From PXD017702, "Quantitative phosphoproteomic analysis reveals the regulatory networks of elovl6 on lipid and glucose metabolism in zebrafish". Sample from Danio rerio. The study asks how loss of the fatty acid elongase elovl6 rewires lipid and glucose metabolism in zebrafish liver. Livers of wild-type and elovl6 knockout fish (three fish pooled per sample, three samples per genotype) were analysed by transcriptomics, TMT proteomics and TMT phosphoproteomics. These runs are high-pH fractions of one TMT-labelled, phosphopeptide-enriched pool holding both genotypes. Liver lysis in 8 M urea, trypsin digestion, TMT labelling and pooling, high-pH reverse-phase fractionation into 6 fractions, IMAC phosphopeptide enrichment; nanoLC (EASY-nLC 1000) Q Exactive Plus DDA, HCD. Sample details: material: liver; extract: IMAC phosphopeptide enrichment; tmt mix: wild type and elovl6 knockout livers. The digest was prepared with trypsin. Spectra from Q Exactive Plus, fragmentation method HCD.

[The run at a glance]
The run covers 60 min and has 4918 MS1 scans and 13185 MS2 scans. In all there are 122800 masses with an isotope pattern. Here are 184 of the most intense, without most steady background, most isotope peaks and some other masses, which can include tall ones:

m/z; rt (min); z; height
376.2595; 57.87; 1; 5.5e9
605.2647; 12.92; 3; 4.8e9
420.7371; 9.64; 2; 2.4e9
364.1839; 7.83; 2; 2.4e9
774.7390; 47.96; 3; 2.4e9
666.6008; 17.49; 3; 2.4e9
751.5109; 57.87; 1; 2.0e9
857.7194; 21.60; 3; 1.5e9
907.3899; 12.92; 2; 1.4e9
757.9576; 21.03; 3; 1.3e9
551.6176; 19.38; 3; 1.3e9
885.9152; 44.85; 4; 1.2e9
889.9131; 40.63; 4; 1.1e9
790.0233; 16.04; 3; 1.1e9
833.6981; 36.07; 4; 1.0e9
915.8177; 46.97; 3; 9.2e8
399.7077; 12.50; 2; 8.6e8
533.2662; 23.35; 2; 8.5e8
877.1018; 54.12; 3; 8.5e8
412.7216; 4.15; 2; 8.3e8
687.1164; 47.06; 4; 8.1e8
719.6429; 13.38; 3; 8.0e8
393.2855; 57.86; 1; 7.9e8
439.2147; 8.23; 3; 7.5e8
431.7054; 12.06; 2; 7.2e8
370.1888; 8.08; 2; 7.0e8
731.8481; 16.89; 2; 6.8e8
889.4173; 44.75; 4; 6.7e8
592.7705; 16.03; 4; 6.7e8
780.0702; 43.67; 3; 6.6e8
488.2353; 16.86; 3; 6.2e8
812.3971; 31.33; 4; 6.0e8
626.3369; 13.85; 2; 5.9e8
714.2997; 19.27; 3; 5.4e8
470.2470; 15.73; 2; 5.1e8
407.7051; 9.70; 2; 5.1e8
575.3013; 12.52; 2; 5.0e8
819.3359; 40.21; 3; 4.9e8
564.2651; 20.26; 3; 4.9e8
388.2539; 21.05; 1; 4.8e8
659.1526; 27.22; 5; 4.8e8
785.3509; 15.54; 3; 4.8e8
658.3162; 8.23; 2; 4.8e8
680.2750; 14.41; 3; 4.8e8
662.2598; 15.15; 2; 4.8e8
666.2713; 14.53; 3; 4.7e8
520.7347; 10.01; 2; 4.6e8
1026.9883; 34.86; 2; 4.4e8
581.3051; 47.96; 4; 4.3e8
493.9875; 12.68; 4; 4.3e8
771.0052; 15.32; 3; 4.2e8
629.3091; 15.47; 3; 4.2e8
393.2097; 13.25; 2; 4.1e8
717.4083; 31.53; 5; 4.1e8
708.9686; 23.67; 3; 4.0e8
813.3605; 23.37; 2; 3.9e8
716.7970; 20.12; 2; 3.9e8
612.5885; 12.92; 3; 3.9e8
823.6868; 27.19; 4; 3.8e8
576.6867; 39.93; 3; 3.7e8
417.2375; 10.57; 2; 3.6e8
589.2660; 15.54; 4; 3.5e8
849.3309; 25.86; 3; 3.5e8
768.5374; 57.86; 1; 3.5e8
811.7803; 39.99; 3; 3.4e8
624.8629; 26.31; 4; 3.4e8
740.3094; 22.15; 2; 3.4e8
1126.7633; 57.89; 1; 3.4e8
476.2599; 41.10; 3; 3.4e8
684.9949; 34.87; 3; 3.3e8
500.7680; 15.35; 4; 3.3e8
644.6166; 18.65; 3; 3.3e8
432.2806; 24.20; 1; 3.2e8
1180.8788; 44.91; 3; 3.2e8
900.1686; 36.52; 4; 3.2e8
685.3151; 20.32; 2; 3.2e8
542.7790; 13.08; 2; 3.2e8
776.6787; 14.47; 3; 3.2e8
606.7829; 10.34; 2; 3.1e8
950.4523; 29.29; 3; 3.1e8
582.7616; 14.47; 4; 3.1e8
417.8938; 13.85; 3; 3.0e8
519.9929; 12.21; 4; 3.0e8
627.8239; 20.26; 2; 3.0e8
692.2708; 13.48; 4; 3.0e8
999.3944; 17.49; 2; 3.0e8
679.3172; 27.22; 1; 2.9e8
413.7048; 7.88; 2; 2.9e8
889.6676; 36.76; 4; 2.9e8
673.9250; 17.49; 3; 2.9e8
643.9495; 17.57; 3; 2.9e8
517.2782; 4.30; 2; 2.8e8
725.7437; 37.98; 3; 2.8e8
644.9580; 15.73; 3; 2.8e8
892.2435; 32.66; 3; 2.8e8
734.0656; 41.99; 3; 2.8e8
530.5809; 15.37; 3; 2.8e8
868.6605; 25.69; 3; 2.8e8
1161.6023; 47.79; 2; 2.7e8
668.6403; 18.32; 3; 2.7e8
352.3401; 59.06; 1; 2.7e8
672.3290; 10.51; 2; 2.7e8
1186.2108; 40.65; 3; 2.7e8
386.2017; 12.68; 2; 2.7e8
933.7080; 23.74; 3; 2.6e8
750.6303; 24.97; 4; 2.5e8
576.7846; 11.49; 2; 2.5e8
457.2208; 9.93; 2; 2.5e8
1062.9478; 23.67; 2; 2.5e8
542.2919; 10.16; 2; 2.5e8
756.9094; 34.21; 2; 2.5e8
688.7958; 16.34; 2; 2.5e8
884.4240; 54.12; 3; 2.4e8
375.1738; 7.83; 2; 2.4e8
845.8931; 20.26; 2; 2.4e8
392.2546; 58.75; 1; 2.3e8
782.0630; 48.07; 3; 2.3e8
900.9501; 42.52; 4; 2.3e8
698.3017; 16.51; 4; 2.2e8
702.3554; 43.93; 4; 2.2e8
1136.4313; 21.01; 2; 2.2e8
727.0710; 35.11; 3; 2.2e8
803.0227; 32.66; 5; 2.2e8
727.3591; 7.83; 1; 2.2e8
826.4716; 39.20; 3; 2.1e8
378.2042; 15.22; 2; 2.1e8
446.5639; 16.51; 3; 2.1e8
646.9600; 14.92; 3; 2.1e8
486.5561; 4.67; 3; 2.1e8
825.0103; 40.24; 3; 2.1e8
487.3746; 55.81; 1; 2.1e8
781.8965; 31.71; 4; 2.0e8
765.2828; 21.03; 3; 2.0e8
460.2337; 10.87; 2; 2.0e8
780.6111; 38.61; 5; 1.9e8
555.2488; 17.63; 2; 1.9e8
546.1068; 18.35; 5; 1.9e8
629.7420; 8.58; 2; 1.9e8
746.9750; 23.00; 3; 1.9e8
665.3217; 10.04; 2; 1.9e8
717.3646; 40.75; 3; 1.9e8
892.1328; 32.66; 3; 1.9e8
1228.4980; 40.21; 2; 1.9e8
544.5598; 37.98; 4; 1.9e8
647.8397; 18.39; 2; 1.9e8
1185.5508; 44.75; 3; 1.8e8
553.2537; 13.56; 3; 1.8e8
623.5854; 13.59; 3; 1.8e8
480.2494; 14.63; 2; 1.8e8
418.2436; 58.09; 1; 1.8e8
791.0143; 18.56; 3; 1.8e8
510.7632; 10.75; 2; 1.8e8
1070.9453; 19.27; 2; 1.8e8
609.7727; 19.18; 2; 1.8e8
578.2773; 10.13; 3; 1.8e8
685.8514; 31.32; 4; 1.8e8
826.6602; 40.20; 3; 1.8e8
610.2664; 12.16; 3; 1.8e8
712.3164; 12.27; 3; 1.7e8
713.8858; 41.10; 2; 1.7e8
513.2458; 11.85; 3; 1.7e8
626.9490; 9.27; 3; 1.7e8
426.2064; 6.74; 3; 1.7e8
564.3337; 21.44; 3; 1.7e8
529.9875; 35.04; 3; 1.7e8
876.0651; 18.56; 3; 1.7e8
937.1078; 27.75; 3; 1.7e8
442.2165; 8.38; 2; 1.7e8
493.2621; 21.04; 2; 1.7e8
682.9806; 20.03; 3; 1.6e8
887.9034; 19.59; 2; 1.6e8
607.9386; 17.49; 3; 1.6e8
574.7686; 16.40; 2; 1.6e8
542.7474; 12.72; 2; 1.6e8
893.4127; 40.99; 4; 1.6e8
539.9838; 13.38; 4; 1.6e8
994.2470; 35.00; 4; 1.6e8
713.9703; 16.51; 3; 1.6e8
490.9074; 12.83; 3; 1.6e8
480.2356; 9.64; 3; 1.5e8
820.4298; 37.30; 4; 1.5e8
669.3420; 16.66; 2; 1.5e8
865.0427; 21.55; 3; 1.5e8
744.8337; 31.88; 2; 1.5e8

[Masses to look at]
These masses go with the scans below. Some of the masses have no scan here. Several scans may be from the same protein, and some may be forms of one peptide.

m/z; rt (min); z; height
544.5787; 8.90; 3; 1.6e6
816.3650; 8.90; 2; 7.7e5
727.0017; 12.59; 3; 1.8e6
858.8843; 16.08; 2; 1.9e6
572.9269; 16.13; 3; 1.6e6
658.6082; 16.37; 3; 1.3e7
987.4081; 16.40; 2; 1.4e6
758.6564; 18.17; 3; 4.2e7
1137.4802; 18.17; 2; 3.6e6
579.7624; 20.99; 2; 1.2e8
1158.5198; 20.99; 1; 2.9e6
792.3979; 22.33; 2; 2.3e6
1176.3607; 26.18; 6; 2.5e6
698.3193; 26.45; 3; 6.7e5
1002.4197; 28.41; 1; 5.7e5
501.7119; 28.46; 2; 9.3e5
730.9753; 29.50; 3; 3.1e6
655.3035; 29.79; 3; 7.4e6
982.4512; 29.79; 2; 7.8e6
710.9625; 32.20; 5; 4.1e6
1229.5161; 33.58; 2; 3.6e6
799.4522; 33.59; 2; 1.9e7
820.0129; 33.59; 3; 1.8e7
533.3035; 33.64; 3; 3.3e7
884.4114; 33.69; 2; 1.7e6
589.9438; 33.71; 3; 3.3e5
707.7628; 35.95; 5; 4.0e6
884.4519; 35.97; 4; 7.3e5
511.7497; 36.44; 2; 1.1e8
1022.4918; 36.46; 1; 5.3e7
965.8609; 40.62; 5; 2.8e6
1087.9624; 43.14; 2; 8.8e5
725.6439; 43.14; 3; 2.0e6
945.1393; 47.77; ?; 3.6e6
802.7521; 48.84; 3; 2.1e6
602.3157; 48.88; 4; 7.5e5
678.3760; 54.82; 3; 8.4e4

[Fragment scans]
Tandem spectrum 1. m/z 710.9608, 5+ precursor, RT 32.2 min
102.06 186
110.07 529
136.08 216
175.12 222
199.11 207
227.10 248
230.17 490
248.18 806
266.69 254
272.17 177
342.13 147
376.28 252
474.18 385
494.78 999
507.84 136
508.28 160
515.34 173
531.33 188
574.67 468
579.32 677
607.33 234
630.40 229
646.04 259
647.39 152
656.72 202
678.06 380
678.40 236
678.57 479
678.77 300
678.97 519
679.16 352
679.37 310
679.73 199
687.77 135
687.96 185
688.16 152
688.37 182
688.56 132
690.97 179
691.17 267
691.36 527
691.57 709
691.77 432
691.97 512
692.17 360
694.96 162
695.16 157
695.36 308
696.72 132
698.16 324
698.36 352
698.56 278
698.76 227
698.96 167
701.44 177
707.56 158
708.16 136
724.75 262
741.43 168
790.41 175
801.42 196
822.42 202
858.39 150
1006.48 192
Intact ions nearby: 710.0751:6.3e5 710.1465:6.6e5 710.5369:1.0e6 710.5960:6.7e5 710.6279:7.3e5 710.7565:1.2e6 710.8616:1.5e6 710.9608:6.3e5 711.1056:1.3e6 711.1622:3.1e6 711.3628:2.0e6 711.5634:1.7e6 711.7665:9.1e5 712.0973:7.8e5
Fragment assignments: 102.06 (imm(E)) | 110.07 (imm(H)) | 175.12 (y1) | 230.17 (whole tag) | 266.69 (y2^2) | 494.78 (y6^2) | 508.28 (b2) | 579.32 (b3) | 607.33 (y11^3) | 691.36 (precursor-H3PO4^5) | 691.57 (precursor-H3PO4^5 isotope) | 691.77 (precursor-H3PO4^5 2nd isotope) | 691.97 (precursor-H3PO4^5 3rd isotope) | 695.36 (LK(tmt)GS(ph) internal) | 698.16 (precursor-CH4SO^5) | 698.36 (precursor-CH4SO^5 isotope) | 698.56 (precursor-CH4SO^5 2nd isotope) | 698.76 (precursor-CH4SO^5 3rd isotope) | 707.56 (precursor-NH3^5) | 790.41 (b5) | 1006.48 (b7)
Peptide call: (tmt)-MFAPNTDQM(ox)HVVDHLK(tmt)GS(ph)PTEEK(tmt)R (85%)
Protein: Uncharacterized protein LOC569993 (zgc:162944, B0UYN4)

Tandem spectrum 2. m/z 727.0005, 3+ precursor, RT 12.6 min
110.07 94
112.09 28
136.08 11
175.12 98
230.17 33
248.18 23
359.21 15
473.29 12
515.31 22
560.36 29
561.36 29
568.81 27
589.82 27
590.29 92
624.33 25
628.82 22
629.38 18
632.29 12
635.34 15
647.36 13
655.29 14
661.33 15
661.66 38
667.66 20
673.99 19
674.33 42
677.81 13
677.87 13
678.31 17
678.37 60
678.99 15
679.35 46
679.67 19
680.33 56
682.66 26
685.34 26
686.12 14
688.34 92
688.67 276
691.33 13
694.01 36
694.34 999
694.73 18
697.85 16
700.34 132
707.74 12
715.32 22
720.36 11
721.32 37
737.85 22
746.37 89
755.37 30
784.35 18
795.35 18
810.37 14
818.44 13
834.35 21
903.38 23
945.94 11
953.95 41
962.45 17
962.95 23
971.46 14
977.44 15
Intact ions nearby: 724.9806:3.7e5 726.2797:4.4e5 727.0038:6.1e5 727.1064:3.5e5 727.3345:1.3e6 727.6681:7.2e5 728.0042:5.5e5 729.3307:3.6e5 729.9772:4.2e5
Fragment assignments: 110.07 (imm(H)) | 112.09 (imm(R-NH3)) | 175.12 (y1) | 230.17 (whole tag) | 359.21 (b1) | 515.31 (b2) | 589.82 (b7^2) | 590.29 (y5) | 624.33 (b8-H3PO4^2) | 635.34 (b3-NH3) | 694.34 (precursor-H3PO4^3) | 715.32 (y12-H3PO4^2) | 721.32 (precursor-NH3^3) | 746.37 (b10-H3PO4^2) | 795.35 (b10^2) | 818.44 (b5-H2O) | 834.35 (y7) | 903.38 (y8-H3PO4) | 953.95 (b14-H3PO4^2)
Peptide call: (tmt)-ERHPSWRS(ph)EDQGTER (75%); or (tmt)-ERHPS(ph)WRSEDQGTER (20%)
Protein: Eukaryotic translation initiation factor 4B (eif4ba, A0A0R4IMF6)

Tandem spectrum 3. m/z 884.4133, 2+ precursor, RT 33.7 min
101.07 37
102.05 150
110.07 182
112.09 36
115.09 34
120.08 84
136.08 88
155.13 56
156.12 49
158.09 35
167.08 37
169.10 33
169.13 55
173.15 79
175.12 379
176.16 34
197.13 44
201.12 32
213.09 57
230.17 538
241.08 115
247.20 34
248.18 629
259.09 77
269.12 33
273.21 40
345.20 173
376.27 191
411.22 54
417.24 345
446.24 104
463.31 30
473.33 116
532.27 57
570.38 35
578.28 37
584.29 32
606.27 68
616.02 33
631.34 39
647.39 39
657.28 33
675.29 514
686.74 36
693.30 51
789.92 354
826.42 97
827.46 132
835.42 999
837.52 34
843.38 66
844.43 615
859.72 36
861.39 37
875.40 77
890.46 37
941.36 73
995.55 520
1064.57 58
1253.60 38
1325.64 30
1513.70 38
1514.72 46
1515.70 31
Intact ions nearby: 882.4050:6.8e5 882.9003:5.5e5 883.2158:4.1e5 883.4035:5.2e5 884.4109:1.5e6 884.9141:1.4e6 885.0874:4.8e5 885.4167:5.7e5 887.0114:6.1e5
Fragment assignments: 102.05 (imm(E)) | 112.09 (imm(R-NH3)) | 158.09 (y1-NH3) | 169.10 (PA internal) | 169.13 (PV-CO internal) | 175.12 (y1) | 197.13 (PV internal) | 230.17 (whole tag) | 345.20 (b1) | 411.22 (PVVD internal) | 417.24 (y3) | 446.24 (b2) | 532.27 (y4) | 578.28 (a3) | 606.27 (b3) | 631.34 (y5) | 675.29 (b4-H3PO4) | 827.46 (y7) | 835.42 (precursor-H3PO4^2) | 843.38 (b6-H3PO4) | 875.40 (precursor-H2O^2) | 941.36 (b6) | 995.55 (y9) | 1064.57 (y10-H3PO4) | 1253.60 (b10-H3PO4) | 1325.64 (y12-H3PO4)
Peptide call: (tmt)-DTC(cam)S(ph)PAPVVDLER (99%)
Protein: Bridge-like lipid transfer protein family member 1 (bltp1, A0A0R4IES7)

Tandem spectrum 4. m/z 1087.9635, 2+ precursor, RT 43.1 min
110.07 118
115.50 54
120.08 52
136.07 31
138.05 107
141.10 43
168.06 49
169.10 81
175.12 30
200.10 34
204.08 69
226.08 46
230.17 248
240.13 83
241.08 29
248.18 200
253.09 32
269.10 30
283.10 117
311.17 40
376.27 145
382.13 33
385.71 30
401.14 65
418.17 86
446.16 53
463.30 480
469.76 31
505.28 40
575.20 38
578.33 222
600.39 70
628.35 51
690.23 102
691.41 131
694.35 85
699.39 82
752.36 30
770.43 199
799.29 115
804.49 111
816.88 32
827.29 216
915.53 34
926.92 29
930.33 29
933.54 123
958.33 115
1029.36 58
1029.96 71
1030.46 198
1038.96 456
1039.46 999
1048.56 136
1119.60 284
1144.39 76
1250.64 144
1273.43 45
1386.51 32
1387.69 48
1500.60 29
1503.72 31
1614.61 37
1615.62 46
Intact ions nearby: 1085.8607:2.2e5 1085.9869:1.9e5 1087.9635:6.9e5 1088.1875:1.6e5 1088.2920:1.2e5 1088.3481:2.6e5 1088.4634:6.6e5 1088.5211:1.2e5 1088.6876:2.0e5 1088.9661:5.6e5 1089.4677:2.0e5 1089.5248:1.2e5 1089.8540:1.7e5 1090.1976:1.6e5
Fragment assignments: 110.07 (imm(H)) | 136.07 (imm(Y)) | 226.08 (b2-H3PO4) | 230.17 (whole tag) | 253.09 (DH internal) | 269.10 (HM internal) | 283.10 (b3-H3PO4) | 376.27 (y1) | 382.13 (EDH internal) | 446.16 (b4-H3PO4) | 463.30 (y2) | 575.20 (b5-H3PO4) | 578.33 (y3) | 690.23 (b6-H3PO4) | 691.41 (y4) | 694.35 (y10^2) | 799.29 (b13^2) | 804.49 (y5) | 827.29 (b7-H3PO4) | 915.53 (y6-H2O) | 933.54 (y6) | 958.33 (b8-H3PO4) | 1029.36 (b9-H3PO4) | 1038.96 (precursor-H3PO4^2) | 1039.46 (precursor-H3PO4^2 isotope) | 1048.56 (y7) | 1119.60 (y8) | 1144.39 (b10-H3PO4) | 1250.64 (y9) | 1273.43 (b11-H3PO4) | 1386.51 (b12-H3PO4) | 1387.69 (y10) | 1614.61 (b14-H3PO4) | 1615.62 (b14-H3PO4 isotope)
Peptide call: (ac)-S(ph)NGYEDHMADELIDSK(tmt) (99%)
Protein: ELAV-like protein 1a isoform X1 (elavl1a, A0AC58GEJ1)

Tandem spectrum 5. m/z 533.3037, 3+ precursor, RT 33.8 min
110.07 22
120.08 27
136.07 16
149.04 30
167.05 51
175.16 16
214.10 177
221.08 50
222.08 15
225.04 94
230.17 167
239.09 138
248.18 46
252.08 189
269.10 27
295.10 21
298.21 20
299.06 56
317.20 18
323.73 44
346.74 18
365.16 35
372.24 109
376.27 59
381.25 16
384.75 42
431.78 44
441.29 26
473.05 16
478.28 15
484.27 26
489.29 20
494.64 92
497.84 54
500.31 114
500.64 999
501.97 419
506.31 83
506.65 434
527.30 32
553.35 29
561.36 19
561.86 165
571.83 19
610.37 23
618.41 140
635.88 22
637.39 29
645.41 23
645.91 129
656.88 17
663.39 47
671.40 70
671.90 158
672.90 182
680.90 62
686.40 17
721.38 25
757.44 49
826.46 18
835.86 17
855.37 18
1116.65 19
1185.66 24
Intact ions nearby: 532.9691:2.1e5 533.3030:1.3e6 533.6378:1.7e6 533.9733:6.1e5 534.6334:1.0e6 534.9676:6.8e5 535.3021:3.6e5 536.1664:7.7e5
Fragment assignments: 120.08 (imm(F)) | 230.17 (whole tag) | 317.20 (b1) | 372.24 (b3-H3PO4^2) | 376.27 (y1) | 489.29 (b5-H3PO4^2) | 500.64 (precursor-H3PO4^3) | 506.31 (y2-NH3) | 527.30 (precursor-H2O^3) | 610.37 (y3) | 757.44 (y4) | 826.46 (y5-H3PO4)
Peptide call: (tmt)-SK(tmt)S(ph)FSFK(tmt) (85%); or (tmt)-S(ph)K(tmt)SFSFK(tmt) (5%)
Protein: LIM domain-containing protein 2 isoform X1 (limd2, A0A8M3AQP1)

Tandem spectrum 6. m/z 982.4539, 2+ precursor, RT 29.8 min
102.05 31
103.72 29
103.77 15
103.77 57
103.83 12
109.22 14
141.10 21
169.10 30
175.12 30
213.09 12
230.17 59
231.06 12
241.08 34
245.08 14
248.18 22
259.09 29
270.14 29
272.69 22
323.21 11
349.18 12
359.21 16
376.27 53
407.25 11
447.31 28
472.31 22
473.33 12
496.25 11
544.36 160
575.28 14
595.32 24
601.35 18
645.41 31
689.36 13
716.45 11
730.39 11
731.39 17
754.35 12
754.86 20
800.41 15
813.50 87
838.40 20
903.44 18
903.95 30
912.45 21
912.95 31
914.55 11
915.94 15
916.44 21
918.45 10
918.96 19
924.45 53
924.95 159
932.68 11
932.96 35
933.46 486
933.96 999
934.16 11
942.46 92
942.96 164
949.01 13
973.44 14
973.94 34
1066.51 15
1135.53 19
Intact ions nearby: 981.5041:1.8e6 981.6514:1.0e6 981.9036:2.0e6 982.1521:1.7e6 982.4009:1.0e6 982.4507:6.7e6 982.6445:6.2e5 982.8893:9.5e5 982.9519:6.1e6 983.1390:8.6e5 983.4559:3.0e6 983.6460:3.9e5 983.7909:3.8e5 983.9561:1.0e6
Fragment assignments: 102.05 (imm(E)) | 175.12 (y1) | 230.17 (whole tag) | 349.18 (y3) | 359.21 (b1) | 496.25 (y4) | 575.28 (b3) | 595.32 (y5) | 731.39 (b4) | 754.35 (y13-H3PO4^2) | 754.86 (y13-H3PO4^2 isotope) | 800.41 (b5-H3PO4) | 838.40 (y7) | 933.46 (precursor-H3PO4^2) | 933.96 (precursor-H3PO4^2 isotope) | 973.44 (precursor-H2O^2) | 973.94 (precursor-NH3^2) | 1066.51 (y9) | 1135.53 (y10-H3PO4)
Peptide call: (tmt)-ESERS(ph)VENEVFSSR (99%)
Protein: Eukaryotic translation initiation factor 4B (eif4ba, A0A0R4IMF6)

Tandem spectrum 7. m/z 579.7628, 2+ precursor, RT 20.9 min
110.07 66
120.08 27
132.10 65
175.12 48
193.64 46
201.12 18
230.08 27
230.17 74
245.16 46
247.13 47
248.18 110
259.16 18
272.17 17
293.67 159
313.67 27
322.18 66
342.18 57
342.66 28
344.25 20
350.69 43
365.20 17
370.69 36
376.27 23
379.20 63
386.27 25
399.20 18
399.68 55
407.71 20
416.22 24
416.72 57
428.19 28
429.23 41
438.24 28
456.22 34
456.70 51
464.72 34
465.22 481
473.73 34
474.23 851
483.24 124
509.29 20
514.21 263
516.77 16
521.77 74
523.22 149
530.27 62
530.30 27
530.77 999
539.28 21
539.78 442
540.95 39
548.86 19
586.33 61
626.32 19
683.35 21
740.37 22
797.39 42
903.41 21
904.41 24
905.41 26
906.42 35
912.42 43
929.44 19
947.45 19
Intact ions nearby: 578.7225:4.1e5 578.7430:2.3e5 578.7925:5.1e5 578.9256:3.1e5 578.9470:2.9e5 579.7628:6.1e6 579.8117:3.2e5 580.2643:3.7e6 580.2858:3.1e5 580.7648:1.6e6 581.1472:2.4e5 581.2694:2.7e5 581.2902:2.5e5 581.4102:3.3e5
Fragment assignments: 132.10 (y1) | 230.08 (GGD internal) | 230.17 (whole tag) | 247.13 (y2) | 322.18 (b4-H3PO4^2) | 350.69 (b5-H3PO4^2) | 379.20 (b6-H3PO4^2) | 386.27 (b1) | 399.68 (b5^2) | 407.71 (b7-H3PO4^2) | 428.19 (b6^2) | 456.70 (b7^2) | 465.22 (b8-H3PO4^2) | 514.21 (b8^2) | 530.77 (precursor-H3PO4^2) | 586.33 (b3-H3PO4) | 929.44 (b8-H3PO4)
Peptide call: (tmt)-RMS(ph)GGGGDL (98%)
Protein: Zinc finger CCCH-type-containing 7Bb (zc3h7bb, E7F4T4)

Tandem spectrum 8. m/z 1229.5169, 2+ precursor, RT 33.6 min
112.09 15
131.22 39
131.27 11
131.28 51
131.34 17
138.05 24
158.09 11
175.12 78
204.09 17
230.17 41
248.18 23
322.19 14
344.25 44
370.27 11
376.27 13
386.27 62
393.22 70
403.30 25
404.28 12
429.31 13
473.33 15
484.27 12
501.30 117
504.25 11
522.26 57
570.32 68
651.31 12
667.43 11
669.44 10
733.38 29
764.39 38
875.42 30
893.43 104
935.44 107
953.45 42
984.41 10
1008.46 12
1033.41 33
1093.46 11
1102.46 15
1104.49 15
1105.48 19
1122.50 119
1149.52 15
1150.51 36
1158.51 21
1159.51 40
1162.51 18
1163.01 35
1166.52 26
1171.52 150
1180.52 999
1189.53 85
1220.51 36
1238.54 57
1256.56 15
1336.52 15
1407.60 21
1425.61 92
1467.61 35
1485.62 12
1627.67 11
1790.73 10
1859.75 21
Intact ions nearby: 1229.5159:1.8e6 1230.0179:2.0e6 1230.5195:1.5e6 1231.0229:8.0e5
Fragment assignments: 112.09 (imm(R-NH3)) | 158.09 (y1-NH3) | 175.12 (y1) | 230.17 (whole tag) | 322.19 (y2) | 386.27 (b1) | 393.22 (y3) | 484.27 (b2-NH3) | 501.30 (b2) | 504.25 (y4-H2O) | 522.26 (y4) | 570.32 (b3-H3PO4) | 651.31 (y5) | 733.38 (b4-H3PO4) | 764.39 (y6) | 875.42 (y7-H2O) | 893.43 (y7) | 935.44 (b6-H3PO4) | 984.41 (b15-H3PO4^2) | 1008.46 (y8) | 1033.41 (b6) | 1093.46 (b17-H3PO4^2) | 1104.49 (y9-H2O) | 1122.50 (y9) | 1180.52 (precursor-H3PO4^2) | 1220.51 (precursor-H2O^2) | 1238.54 (b9-H3PO4) | 1336.52 (b9) | 1407.60 (y12-H2O) | 1425.61 (y12) | 1467.61 (b11-H3PO4) | 1627.67 (y14) | 1790.73 (y15) | 1859.75 (y16-H3PO4)
Peptide call: (tmt)-RDS(ph)YSDSTDNDELEEAFR (99%)
Protein: Tyrosine-protein phosphatase non-receptor type 13 isoform X1 (ptpn13, A0AB32T9N8)

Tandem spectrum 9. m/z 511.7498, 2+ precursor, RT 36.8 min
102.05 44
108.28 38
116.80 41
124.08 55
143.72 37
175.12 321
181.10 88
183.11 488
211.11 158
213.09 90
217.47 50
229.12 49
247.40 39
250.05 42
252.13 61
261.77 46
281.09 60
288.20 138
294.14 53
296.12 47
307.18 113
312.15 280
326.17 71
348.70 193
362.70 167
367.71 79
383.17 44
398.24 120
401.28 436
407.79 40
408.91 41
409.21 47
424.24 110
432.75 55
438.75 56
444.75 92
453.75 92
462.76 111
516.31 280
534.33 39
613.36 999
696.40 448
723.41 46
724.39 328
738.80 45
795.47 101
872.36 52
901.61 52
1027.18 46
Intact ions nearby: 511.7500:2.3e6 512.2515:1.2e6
Fragment assignments: 102.05 (a1) | 175.12 (y1) | 211.11 (b2-H2O) | 213.09 (PD internal) | 229.12 (b2) | 281.09 (VT(ph) internal) | 288.20 (y2) | 307.18 (y5^2) | 312.15 (b3-H3PO4) | 326.17 (PDL internal) | 348.70 (y6-H3PO4^2) | 398.24 (y7-H3PO4^2) | 401.28 (y3) | 409.21 (b4-H3PO4) | 462.76 (precursor-H3PO4^2) | 516.31 (y4) | 613.36 (y5) | 696.40 (y6-H3PO4) | 795.47 (y7-H3PO4)
Peptide call: (ac)-SVT(ph)PDLIR (99%)
Protein: Uncharacterized protein LOC553698 (zgc:112271, Q502F6)

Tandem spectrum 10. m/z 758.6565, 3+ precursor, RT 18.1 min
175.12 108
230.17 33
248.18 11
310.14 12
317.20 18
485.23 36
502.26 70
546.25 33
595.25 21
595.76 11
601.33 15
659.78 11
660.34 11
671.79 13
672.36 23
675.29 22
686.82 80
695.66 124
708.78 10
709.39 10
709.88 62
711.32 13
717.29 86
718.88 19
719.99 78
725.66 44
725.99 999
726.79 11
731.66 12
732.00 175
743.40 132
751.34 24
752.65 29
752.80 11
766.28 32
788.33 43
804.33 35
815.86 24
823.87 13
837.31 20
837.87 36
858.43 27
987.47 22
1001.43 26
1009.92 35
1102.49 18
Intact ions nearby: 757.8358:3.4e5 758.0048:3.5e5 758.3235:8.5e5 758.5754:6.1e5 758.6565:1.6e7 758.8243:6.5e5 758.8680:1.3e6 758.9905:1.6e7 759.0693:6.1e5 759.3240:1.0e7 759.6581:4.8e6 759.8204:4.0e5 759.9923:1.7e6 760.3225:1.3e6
Fragment assignments: 175.12 (y1) | 230.17 (whole tag) | 317.20 (b1) | 485.23 (y4-NH3) | 502.26 (y4) | 546.25 (b3-H3PO4) | 595.25 (b8-H3PO4^2) | 601.33 (y5) | 659.78 (b9-H3PO4^2) | 672.36 (y6) | 675.29 (b4-H3PO4) | 686.82 (y12^2) | 717.29 (b10-H3PO4^2) | 725.99 (precursor-H3PO4^3) | 743.40 (y7) | 751.34 (y13^2) | 752.65 (precursor-H2O^3) | 752.80 (b11-H3PO4^2) | 766.28 (b10^2) | 788.33 (b12-H3PO4^2) | 804.33 (b5-H3PO4) | 815.86 (y14^2) | 837.31 (b12^2) | 837.87 (b13-H3PO4^2) | 858.43 (y8) | 987.47 (y9) | 1001.43 (b16-H3PO4^2) | 1102.49 (y10)
Peptide call: (tmt)-SC(cam)S(ph)EENRDEDAAVPTER (90%); or (tmt)-S(ph)C(cam)SEENRDEDAAVPTER (10%)
Protein: Acyl-coenzyme A thioesterase 11 isoform X1 (acot11a, A0AC58GV70)

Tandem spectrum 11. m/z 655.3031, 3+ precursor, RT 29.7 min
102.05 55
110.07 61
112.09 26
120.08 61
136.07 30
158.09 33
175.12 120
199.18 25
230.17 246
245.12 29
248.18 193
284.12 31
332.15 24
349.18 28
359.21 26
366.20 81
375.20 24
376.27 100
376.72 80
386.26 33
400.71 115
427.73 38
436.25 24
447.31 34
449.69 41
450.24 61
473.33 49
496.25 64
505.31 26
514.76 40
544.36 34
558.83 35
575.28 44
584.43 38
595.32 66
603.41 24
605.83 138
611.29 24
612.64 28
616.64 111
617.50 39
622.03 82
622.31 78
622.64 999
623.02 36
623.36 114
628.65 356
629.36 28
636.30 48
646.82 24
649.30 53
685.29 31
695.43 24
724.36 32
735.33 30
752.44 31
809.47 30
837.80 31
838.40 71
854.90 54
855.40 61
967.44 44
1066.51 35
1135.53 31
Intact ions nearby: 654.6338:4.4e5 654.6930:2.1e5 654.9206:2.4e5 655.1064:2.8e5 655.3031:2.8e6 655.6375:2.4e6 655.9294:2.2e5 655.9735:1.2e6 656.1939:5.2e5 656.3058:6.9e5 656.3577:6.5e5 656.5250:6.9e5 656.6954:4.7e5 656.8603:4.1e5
Same neutral mass as scan 6, at another charge and at about the same time. Recurring here: that scan's b1, b3, y1, y3, y4, y5, y7 and y9.
Fragment assignments: 102.05 (imm(E)) | 112.09 (imm(R-NH3)) | 120.08 (imm(F)) | 158.09 (y1-NH3) | 175.12 (y1) | 230.17 (whole tag) | 245.12 (y2-NH3) | 332.15 (y3-NH3) | 349.18 (y3) | 359.21 (b1) | 366.20 (b4^2) | 400.71 (b5-H3PO4^2) | 449.69 (b5^2) | 450.24 (b6-H3PO4^2) | 496.25 (y4) | 514.76 (b7-H3PO4^2) | 575.28 (b3) | 595.32 (y5) | 622.64 (precursor-H3PO4^3) | 636.30 (b9-H3PO4^2) | 649.30 (precursor-H2O^3) | 685.29 (b9^2) | 724.36 (y6) | 838.40 (y7) | 967.44 (y8) | 1066.51 (y9) | 1135.53 (y10-H3PO4)
Peptide call: (tmt)-ESERS(ph)VENEVFSSR (99%)
Protein: Eukaryotic translation initiation factor 4B (eif4ba, A0A0R4IMF6)

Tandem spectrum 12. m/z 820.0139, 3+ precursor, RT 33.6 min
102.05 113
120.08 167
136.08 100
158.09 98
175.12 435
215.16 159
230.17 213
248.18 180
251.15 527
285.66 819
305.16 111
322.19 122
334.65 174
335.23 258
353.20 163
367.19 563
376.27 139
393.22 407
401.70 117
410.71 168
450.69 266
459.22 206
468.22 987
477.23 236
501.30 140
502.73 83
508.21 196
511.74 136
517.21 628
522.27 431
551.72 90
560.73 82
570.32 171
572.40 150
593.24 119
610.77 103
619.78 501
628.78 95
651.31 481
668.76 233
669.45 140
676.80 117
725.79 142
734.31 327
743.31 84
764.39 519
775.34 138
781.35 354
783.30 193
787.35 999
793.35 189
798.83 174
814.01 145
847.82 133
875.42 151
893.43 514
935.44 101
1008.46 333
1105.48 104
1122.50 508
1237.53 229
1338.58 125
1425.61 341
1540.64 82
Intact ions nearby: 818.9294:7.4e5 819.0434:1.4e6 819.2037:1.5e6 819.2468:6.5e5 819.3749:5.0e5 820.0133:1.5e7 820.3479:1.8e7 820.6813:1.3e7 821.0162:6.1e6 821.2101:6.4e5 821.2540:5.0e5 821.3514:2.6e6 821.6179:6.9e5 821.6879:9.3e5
The same neutral mass as scan 8, at another charge and at about the same time. The peaks in common include scan 8's y3, y4, y5, y6, y7, y8, y9 and y12.
Fragment assignments: 102.05 (imm(E)) | 120.08 (imm(F)) | 136.08 (imm(Y)) | 158.09 (y1-NH3) | 175.12 (y1) | 230.17 (whole tag) | 251.15 (b2^2) | 285.66 (b3-H3PO4^2) | 305.16 (y2-NH3) | 322.19 (y2) | 334.65 (b3^2) | 367.19 (b4-H3PO4^2) | 393.22 (y3) | 410.71 (b5-H3PO4^2) | 450.69 (b5-H2O^2) | 468.22 (b6-H3PO4^2) | 501.30 (b2) | 508.21 (b6-H2O^2) | 511.74 (b7-H3PO4^2) | 517.21 (b6^2) | 522.27 (y4) | 551.72 (b7-H2O^2) | 560.73 (b7^2) | 570.32 (b3-H3PO4) | 619.78 (b9-H3PO4^2) | 651.31 (y5) | 668.76 (b9^2) | 676.80 (b10-H3PO4^2) | 725.79 (b10^2) | 734.31 (b11-H3PO4^2) | 764.39 (y6) | 783.30 (b11^2) | 787.35 (precursor-H3PO4^3) | 798.83 (b12-H3PO4^2) | 814.01 (precursor-H2O^3) | 847.82 (b12^2) | 875.42 (y7-H2O) | 893.43 (y7) | 935.44 (b6-H3PO4) | 1008.46 (y8) | 1105.48 (y9-NH3) | 1122.50 (y9) | 1237.53 (y10) | 1338.58 (y11) | 1425.61 (y12) | 1540.64 (y13)
Peptide call: (tmt)-RDS(ph)YSDSTDNDELEEAFR (99%)
Protein: Tyrosine-protein phosphatase non-receptor type 13 isoform X1 (ptpn13, A0AB32T9N8)

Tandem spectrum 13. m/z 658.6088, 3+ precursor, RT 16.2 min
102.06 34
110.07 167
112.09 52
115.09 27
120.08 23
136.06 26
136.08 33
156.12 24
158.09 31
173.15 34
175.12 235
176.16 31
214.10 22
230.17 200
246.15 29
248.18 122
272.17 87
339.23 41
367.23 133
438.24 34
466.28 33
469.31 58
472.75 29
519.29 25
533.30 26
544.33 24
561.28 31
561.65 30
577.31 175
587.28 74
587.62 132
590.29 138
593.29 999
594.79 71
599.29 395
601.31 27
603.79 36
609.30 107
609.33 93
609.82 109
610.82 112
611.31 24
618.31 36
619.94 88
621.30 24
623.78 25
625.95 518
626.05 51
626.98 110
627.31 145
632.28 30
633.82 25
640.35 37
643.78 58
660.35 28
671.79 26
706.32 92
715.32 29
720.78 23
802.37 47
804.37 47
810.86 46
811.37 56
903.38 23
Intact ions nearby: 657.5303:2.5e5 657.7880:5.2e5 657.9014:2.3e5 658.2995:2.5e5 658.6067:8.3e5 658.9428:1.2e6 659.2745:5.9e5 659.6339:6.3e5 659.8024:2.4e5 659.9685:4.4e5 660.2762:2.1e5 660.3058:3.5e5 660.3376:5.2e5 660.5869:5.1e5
Fragment assignments: 102.06 (imm(E)) | 110.07 (imm(H)) | 112.09 (imm(R-NH3)) | 158.09 (y1-NH3) | 175.12 (y1) | 230.17 (whole tag) | 339.23 (a1) | 367.23 (b1) | 438.24 (b5-H3PO4^2) | 533.30 (b3-H3PO4) | 590.29 (y5) | 625.95 (precursor-H3PO4^3) | 643.78 (b8-H3PO4^2) | 903.38 (y8-H3PO4)
Peptide call: (tmt)-HPS(ph)WRS(ph)EDQGTER (90%)
Protein: Eukaryotic translation initiation factor 4B (eif4ba, A0A0R4IMF6)

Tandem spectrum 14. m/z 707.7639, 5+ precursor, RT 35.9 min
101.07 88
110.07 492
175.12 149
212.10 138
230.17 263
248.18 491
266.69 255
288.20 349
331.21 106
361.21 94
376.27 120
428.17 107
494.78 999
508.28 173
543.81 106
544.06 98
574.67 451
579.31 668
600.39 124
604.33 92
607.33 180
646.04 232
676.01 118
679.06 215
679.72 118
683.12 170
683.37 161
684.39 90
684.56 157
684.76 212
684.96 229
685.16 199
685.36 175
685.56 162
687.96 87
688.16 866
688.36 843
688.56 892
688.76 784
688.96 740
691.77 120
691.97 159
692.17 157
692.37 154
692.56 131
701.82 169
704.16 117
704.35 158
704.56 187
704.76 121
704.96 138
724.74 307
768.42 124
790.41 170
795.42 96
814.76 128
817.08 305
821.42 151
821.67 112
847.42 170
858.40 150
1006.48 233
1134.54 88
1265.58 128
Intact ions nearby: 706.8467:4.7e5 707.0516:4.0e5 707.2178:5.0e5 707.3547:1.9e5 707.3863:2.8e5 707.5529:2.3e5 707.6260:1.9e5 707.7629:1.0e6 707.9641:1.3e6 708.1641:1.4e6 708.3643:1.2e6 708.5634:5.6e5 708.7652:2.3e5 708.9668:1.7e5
Against scan 1, the neutral mass is about 15.98 Da lighter. Recurring here: scan 1's b2, b3, b5, b7, y1, y2^2, y6^2 and y11^3.
Fragment assignments: 101.07 (imm(Q)) | 110.07 (imm(H)) | 175.12 (y1) | 230.17 (whole tag) | 266.69 (y2^2) | 331.21 (y3^2) | 361.21 (b1) | 428.17 (PNTD internal) | 494.78 (y6^2) | 508.28 (b2) | 579.31 (b3) | 607.33 (y11^3) | 688.16 (precursor-H3PO4^5) | 688.36 (precursor-H3PO4^5 isotope) | 688.56 (precursor-H3PO4^5 2nd isotope) | 688.76 (precursor-H3PO4^5 3rd isotope) | 701.82 (b10^2) | 704.16 (precursor-H2O^5) | 704.35 (precursor-NH3^5) | 704.56 (precursor-NH3^5 isotope) | 704.76 (precursor-NH3^5 2nd isotope) | 704.96 (precursor-NH3^5 3rd isotope) | 790.41 (b5) | 858.40 (b13^2) | 1006.48 (b7) | 1134.54 (b8) | 1265.58 (b9)
Peptide call: (tmt)-MFAPNTDQMHVVDHLK(tmt)GS(ph)PTEEK(tmt)R (95%)
Protein: Uncharacterized protein LOC569993 (zgc:162944, B0UYN4)

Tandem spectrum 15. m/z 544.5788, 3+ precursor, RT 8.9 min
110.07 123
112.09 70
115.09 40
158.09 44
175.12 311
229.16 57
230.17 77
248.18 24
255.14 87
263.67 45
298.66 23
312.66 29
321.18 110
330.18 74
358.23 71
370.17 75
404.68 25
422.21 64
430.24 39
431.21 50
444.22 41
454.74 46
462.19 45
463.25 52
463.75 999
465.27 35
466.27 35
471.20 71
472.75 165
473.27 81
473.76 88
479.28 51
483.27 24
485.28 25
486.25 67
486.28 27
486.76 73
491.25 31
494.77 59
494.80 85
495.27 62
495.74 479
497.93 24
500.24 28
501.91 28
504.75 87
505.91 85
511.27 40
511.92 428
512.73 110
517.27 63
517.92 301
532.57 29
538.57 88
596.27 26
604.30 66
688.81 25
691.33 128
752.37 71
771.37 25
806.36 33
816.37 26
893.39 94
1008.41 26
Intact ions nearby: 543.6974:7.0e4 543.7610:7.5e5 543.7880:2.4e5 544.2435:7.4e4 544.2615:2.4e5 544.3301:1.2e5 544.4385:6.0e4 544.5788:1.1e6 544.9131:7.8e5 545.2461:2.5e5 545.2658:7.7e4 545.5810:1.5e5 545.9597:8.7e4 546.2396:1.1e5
Fragment assignments: 112.09 (imm(R-NH3)) | 158.09 (y1-NH3) | 175.12 (y1) | 229.16 (b2^2) | 230.17 (whole tag) | 255.14 (y2-NH3) | 263.67 (b3-H3PO4^2) | 312.66 (b3^2) | 321.18 (b4-H3PO4^2) | 370.17 (b4^2) | 404.68 (b5-H2O^2) | 422.21 (b6-H3PO4^2) | 430.24 (y4) | 462.19 (b6-H2O^2) | 471.20 (b6^2) | 500.24 (y5-NH3) | 511.92 (precursor-H3PO4^3) | 517.27 (y5) | 538.57 (precursor-H2O^3) | 596.27 (b10-H3PO4^2) | 604.30 (y6) | 691.33 (y7) | 806.36 (y8) | 893.39 (y9) | 1008.41 (y10)
Peptide call: (tmt)-ARS(ph)DSDSSSSAPR (99%)
Protein: Choline/ethanolaminephosphotransferase 1 (cept1a, B8JLM0)

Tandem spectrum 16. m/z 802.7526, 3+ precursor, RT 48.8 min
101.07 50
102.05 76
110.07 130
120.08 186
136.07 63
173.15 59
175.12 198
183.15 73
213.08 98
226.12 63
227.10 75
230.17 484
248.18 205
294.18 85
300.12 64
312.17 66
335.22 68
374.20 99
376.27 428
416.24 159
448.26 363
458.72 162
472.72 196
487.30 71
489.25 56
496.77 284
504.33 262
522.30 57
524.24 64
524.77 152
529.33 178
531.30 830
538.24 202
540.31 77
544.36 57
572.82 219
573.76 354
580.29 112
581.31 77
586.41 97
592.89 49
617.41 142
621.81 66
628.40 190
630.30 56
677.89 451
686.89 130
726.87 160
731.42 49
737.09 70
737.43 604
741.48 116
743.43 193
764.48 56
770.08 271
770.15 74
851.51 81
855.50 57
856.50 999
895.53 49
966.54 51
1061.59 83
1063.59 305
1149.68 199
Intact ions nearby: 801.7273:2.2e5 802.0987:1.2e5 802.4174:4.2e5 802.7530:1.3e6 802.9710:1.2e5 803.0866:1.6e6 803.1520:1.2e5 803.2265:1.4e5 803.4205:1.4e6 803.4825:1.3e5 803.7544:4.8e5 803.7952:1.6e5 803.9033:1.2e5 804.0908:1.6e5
Fragment assignments: 102.05 (imm(E)) | 110.07 (imm(H)) | 175.12 (y1) | 230.17 (whole tag) | 312.17 (y2) | 335.22 (y3^2) | 416.24 (b1) | 448.26 (y5^2) | 529.33 (b2) | 531.30 (y7-H3PO4^2) | 580.29 (y7^2) | 621.81 (y8-H3PO4^2) | 628.40 (b3) | 726.87 (y10-H3PO4^2) | 741.48 (b4) | 770.08 (precursor-H3PO4^3) | 856.50 (b5) | 895.53 (y5) | 1061.59 (y7-H3PO4) | 1149.68 (b8-H3PO4)
Peptide call: (tmt)-WLVLDPLT(ph)PS(ph)PEK(tmt)HR (99%)
Protein: Coiled-coil and C2 domain-containing protein 1B (cc2d1a, A0A8M1Q7L9)

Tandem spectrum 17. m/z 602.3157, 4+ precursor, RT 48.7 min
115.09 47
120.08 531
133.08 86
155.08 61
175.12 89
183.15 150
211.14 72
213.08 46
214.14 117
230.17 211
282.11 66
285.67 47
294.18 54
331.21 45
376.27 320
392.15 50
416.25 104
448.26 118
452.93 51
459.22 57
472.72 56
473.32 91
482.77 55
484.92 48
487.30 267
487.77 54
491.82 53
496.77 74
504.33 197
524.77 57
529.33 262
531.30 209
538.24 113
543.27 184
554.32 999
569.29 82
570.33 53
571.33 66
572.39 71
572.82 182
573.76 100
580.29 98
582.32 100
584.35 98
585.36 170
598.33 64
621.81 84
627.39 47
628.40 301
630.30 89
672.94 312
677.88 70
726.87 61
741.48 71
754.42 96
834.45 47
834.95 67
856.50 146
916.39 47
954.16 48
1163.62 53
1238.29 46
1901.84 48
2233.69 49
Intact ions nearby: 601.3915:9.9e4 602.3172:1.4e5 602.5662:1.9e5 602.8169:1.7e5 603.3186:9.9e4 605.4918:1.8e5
The same neutral mass as scan 16, in a different charge state and at about the same time. Recurring here: scan 16's b1, b2, b3, b4, b5, y1, y5^2 and y7^2.
Fragment assignments: 175.12 (y1) | 230.17 (whole tag) | 392.15 (PLT(ph) internal) | 416.25 (b1) | 448.26 (y5^2) | 482.77 (y6-H3PO4^2) | 529.33 (b2) | 531.30 (y7-H3PO4^2) | 580.29 (y7^2) | 584.35 (PEK(tmt) internal) | 621.81 (y8-H3PO4^2) | 628.40 (b3) | 726.87 (y10-H3PO4^2) | 741.48 (b4) | 856.50 (b5)
Peptide call: (tmt)-WLVLDPLT(ph)PS(ph)PEK(tmt)HR (99%)
Protein: Coiled-coil and C2 domain-containing protein 1B (cc2d1a, A0A8M1Q7L9)

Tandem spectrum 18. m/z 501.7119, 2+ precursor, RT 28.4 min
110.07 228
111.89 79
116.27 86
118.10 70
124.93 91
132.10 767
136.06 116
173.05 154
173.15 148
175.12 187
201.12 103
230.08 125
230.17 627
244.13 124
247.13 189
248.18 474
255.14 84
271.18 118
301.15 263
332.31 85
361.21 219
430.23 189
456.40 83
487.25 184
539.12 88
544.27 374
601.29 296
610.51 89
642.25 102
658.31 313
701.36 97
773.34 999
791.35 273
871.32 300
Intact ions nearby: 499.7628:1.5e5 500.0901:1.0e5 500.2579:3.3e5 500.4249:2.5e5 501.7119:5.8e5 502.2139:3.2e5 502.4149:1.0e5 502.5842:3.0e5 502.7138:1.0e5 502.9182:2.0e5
Fragment assignments: 132.10 (y1) | 173.05 (GD internal) | 230.08 (GGD internal) | 230.17 (whole tag) | 247.13 (y2) | 361.21 (b1) | 430.23 (b2-H3PO4) | 487.25 (b3-H3PO4) | 544.27 (b4-H3PO4) | 601.29 (b5-H3PO4) | 642.25 (b4) | 658.31 (b6-H3PO4) | 773.34 (b7-H3PO4) | 871.32 (b7)
Peptide call: (tmt)-MS(ph)GGGGDL (99%)
Protein: Zinc finger CCCH-type-containing 7Bb (zc3h7bb, E7F4T4)

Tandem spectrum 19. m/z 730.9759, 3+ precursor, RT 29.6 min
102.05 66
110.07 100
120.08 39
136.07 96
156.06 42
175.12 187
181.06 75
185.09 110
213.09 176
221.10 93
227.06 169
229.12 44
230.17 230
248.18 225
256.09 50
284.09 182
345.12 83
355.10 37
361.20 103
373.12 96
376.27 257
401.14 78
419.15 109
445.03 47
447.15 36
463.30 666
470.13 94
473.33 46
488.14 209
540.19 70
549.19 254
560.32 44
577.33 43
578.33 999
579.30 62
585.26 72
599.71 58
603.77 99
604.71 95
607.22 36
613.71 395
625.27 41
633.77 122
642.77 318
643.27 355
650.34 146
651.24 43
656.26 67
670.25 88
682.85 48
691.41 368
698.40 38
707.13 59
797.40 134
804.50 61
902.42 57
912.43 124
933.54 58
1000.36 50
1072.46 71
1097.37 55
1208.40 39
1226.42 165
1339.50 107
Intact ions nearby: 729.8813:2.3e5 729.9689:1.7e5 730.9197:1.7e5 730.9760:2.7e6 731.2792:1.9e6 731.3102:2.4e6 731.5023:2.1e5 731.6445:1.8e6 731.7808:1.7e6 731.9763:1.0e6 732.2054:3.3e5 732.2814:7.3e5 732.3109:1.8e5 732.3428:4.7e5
Compared with scan 4, the neutral mass is about 15.99 Da heavier. Recurring here: scan 4's y1, y2, y3, y4, y5 and y6.
Fragment assignments: 102.05 (a1) | 110.07 (imm(H)) | 136.07 (imm(Y)) | 227.06 (b2-NH3) | 230.17 (whole tag) | 284.09 (b3-NH3) | 376.27 (y1) | 463.30 (y2) | 560.32 (y3-H2O) | 578.33 (y3) | 691.41 (y4) | 804.50 (y5) | 933.54 (y6)
Peptide call: (ac)-SNGY(ph)EDHM(ox)ADELIDSK(tmt) (80%); or (ac)-S(ph)NGYEDHM(ox)ADELIDSK(tmt) (10%)
Protein: ELAV-like protein 1a isoform X1 (elavl1a, A0AC58GEJ1)

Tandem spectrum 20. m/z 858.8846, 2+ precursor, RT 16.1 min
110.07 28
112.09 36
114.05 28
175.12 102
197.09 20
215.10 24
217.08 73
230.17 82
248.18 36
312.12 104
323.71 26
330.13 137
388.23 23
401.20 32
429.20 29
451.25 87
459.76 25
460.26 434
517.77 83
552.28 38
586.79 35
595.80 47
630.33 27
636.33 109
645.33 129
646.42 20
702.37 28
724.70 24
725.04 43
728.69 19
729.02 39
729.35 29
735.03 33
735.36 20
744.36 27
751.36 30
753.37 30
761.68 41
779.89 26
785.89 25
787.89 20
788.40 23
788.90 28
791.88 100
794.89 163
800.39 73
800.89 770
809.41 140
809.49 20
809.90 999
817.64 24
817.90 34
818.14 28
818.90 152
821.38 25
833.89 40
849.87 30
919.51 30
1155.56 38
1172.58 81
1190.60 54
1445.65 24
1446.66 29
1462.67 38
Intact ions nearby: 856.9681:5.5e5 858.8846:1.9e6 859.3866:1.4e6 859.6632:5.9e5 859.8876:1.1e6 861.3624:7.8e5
Fragment assignments: 112.09 (imm(R-NH3)) | 114.05 (b1) | 175.12 (y1) | 197.09 (b2-H2O) | 215.10 (b2) | 217.08 (TD internal) | 230.17 (whole tag) | 312.12 (b3-H2O) | 330.13 (b3) | 401.20 (a4) | 429.20 (b4) | 451.25 (y6-H2O^2) | 460.26 (y6^2) | 517.77 (y7^2) | 552.28 (y8-H3PO4^2) | 595.80 (y9-H3PO4^2) | 645.33 (y10-H3PO4^2) | 646.42 (y3) | 753.37 (y12-H3PO4^2) | 809.90 (precursor-H3PO4^2) | 849.87 (precursor-H2O^2) | 919.51 (y6) | 1190.60 (y9-H3PO4)
Peptide call: (ac)-ATDVSS(ph)DGSENK(tmt)R (95%)
Protein: peptidylprolyl isomerase (ppwd1, A5PL48)

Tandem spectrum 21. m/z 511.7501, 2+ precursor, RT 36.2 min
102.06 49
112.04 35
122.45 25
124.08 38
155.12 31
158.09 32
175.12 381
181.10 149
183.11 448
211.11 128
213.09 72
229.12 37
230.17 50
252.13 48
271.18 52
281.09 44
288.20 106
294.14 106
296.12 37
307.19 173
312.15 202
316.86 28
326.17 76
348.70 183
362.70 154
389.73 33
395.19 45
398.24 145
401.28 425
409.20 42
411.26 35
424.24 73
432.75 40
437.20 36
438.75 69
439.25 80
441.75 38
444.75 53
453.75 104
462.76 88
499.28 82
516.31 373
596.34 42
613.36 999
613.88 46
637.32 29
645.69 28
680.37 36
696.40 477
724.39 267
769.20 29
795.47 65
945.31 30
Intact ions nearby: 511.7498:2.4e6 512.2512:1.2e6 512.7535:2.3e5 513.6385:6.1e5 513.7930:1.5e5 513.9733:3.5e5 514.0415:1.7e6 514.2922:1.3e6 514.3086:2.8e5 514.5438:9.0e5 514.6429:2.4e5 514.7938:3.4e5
Same precursor as scan 9. Recurring here: that scan's b2, y1, y2, y3, y4, y5 and y5^2.
Fragment assignments: 102.06 (a1) | 158.09 (y1-NH3) | 175.12 (y1) | 211.11 (b2-H2O) | 213.09 (PD internal) | 229.12 (b2) | 271.18 (y2-NH3) | 281.09 (VT(ph) internal) | 288.20 (y2) | 307.19 (y5^2) | 312.15 (b3-H3PO4) | 326.17 (PDL internal) | 348.70 (y6-H3PO4^2) | 398.24 (y7-H3PO4^2) | 401.28 (y3) | 409.20 (b4-H3PO4) | 439.25 (PDLI internal) | 462.76 (precursor-H3PO4^2) | 499.28 (y4-NH3) | 516.31 (y4) | 596.34 (y5-NH3) | 613.36 (y5) | 637.32 (b6-H3PO4) | 696.40 (y6-H3PO4) | 795.47 (y7-H3PO4)
Peptide call: (ac)-SVT(ph)PDLIR (99%)
Protein: Uncharacterized protein LOC553698 (zgc:112271, Q502F6)

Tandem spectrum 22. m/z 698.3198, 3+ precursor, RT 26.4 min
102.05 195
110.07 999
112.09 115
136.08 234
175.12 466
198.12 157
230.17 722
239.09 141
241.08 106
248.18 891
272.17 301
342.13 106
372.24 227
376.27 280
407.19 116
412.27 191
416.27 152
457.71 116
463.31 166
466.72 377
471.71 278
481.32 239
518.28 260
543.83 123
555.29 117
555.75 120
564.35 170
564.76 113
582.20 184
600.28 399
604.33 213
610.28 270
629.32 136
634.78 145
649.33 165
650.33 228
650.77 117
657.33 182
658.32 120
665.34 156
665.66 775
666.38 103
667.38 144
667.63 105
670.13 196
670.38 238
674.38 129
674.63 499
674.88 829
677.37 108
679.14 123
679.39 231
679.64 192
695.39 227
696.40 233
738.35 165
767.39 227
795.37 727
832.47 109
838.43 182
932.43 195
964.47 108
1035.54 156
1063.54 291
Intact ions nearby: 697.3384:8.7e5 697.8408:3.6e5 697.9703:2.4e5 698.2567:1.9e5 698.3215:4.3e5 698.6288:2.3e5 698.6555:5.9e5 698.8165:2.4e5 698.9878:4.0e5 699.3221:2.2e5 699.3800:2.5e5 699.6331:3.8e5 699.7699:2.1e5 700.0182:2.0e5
Fragment assignments: 110.07 (imm(H)) | 112.09 (imm(R-NH3)) | 136.08 (imm(Y)) | 175.12 (y1) | 230.17 (whole tag) | 416.27 (b2) | 457.71 (y10-H2O^2) | 466.72 (y10^2) | 604.33 (b4) | 665.66 (precursor-H3PO4^3) | 738.35 (y8) | 767.39 (b5) | 795.37 (y9) | 838.43 (b6) | 932.43 (y10) | 964.47 (b8-H3PO4) | 1063.54 (b9-H3PO4)
Peptide call: (tmt)-VSGMYAGS(ph)VHGGAGGYGTR (99%)
Protein: Keratin 91 (krt91, Q6DHB6) (or a close relative)

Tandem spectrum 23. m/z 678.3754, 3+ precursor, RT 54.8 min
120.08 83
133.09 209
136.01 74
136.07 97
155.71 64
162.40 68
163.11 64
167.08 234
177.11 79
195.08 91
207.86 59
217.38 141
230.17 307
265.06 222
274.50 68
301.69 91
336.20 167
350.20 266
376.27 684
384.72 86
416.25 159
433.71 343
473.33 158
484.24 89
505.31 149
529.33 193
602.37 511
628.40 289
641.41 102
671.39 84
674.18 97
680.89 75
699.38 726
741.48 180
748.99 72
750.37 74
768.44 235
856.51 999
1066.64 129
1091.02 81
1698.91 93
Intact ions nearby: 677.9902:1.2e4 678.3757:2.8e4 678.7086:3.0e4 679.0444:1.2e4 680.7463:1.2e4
Against scan 17, the neutral mass is about 373.13 Da lighter. Shared peaks include that scan's b1, b2, b3, b4 and b5.
Fragment assignments: 230.17 (whole tag) | 265.06 (PS(ph) internal) | 301.69 (y3^2) | 336.20 (y4-H3PO4^2) | 376.27 (y1) | 384.72 (y5-H3PO4^2) | 416.25 (b1) | 433.71 (y5^2) | 484.24 (y6^2) | 505.31 (y2) | 529.33 (b2) | 602.37 (y3) | 628.40 (b3) | 671.39 (y4-H3PO4) | 741.48 (b4) | 768.44 (y5-H3PO4) | 856.51 (b5) | 1066.64 (b7)
Peptide call: (tmt)-WLVLDPLTPS(ph)PEK(tmt) (99%)
Protein: Coiled-coil and C2 domain-containing protein 1B (cc2d1a, A0A8M1Q7L9)

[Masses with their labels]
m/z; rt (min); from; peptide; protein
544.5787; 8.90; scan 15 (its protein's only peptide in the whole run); (tmt)-ARS(ph)DSDSSSSAPR; cept1a (rests on one peptide)
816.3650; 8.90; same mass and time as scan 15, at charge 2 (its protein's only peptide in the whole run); (tmt)-ARS(ph)DSDSSSSAPR; cept1a (rests on one peptide)
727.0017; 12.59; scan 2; (tmt)-ERHPSWRS(ph)EDQGTER (site uncertain); eif4ba
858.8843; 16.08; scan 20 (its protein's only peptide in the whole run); (ac)-ATDVSS(ph)DGSENK(tmt)R; ppwd1 (rests on one peptide)
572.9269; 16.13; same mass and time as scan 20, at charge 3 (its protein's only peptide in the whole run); (ac)-ATDVSS(ph)DGSENK(tmt)R; ppwd1 (rests on one peptide)
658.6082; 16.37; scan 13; (tmt)-HPS(ph)WRS(ph)EDQGTER; eif4ba
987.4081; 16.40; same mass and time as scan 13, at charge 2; (tmt)-HPS(ph)WRS(ph)EDQGTER; eif4ba
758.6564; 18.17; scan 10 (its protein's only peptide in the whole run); (tmt)-SC(cam)S(ph)EENRDEDAAVPTER (site uncertain); acot11a (rests on one peptide)
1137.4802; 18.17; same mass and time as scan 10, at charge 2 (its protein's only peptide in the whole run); (tmt)-SC(cam)S(ph)EENRDEDAAVPTER (site uncertain); acot11a (rests on one peptide)
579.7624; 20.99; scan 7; (tmt)-RMS(ph)GGGGDL; zc3h7bb
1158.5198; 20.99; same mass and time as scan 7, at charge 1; (tmt)-RMS(ph)GGGGDL; zc3h7bb
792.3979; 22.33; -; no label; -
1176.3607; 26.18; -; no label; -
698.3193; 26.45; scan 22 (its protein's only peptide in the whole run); (tmt)-VSGMYAGS(ph)VHGGAGGYGTR; krt91 (or a close relative) (rests on one peptide)
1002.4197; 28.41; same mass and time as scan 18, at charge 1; (tmt)-MS(ph)GGGGDL; zc3h7bb
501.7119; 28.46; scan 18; (tmt)-MS(ph)GGGGDL; zc3h7bb
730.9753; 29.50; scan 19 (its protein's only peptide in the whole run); (ac)-SNGY(ph)EDHM(ox)ADELIDSK(tmt) (site uncertain); elavl1a (rests on one peptide)
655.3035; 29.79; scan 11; (tmt)-ESERS(ph)VENEVFSSR; eif4ba
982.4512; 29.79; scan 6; (tmt)-ESERS(ph)VENEVFSSR; eif4ba
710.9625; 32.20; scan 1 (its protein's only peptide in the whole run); (tmt)-MFAPNTDQM(ox)HVVDHLK(tmt)GS(ph)PTEEK(tmt)R; Uncharacterized protein LOC569993 (B0UYN4) (rests on one peptide)
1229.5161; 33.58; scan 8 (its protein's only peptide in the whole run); (tmt)-RDS(ph)YSDSTDNDELEEAFR; ptpn13 (rests on one peptide)
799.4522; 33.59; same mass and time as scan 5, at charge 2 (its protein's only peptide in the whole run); (tmt)-SK(tmt)S(ph)FSFK(tmt) (site uncertain); limd2 (rests on one peptide)
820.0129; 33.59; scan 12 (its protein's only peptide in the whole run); (tmt)-RDS(ph)YSDSTDNDELEEAFR; ptpn13 (rests on one peptide)
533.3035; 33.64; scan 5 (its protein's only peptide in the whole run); (tmt)-SK(tmt)S(ph)FSFK(tmt) (site uncertain); limd2 (rests on one peptide)
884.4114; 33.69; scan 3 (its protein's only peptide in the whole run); (tmt)-DTC(cam)S(ph)PAPVVDLER; bltp1 (rests on one peptide)
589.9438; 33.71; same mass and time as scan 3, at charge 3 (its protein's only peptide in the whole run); (tmt)-DTC(cam)S(ph)PAPVVDLER; bltp1 (rests on one peptide)
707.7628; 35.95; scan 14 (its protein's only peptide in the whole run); (tmt)-MFAPNTDQMHVVDHLK(tmt)GS(ph)PTEEK(tmt)R; Uncharacterized protein LOC569993 (B0UYN4) (rests on one peptide)
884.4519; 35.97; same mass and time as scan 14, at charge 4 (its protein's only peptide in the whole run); (tmt)-MFAPNTDQMHVVDHLK(tmt)GS(ph)PTEEK(tmt)R; Uncharacterized protein LOC569993 (B0UYN4) (rests on one peptide)
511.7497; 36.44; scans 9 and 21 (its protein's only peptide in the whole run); (ac)-SVT(ph)PDLIR; Uncharacterized protein LOC553698 (Q502F6) (rests on one peptide)
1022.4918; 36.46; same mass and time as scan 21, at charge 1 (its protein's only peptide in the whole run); (ac)-SVT(ph)PDLIR; Uncharacterized protein LOC553698 (Q502F6) (rests on one peptide)
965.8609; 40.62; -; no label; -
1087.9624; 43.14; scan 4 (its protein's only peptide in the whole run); (ac)-S(ph)NGYEDHMADELIDSK(tmt); elavl1a (rests on one peptide)
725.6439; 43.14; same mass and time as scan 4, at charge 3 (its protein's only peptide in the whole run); (ac)-S(ph)NGYEDHMADELIDSK(tmt); elavl1a (rests on one peptide)
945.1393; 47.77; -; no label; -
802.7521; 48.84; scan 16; (tmt)-WLVLDPLT(ph)PS(ph)PEK(tmt)HR; cc2d1a
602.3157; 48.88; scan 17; (tmt)-WLVLDPLT(ph)PS(ph)PEK(tmt)HR; cc2d1a
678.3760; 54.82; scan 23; (tmt)-WLVLDPLTPS(ph)PEK(tmt); cc2d1a

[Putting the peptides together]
- Scans 2, 6, 11 and 13: 3 peptides of Eukaryotic translation initiation factor 4B (eif4ba, A0A0R4IMF6). These scans cover residues 399-413 and 435-448 of its 616 residues.
- Scans 7 and 18: 2 peptides of Zinc finger CCCH-type-containing 7Bb (zc3h7bb, E7F4T4). These scans cover residues 896-904 of its 904 residues.
- Scans 16, 17 and 23: 2 peptides of Coiled-coil and C2 domain-containing protein 1B (cc2d1a, A0A8M1Q7L9). These scans cover residues 845-859 of its 1012 residues.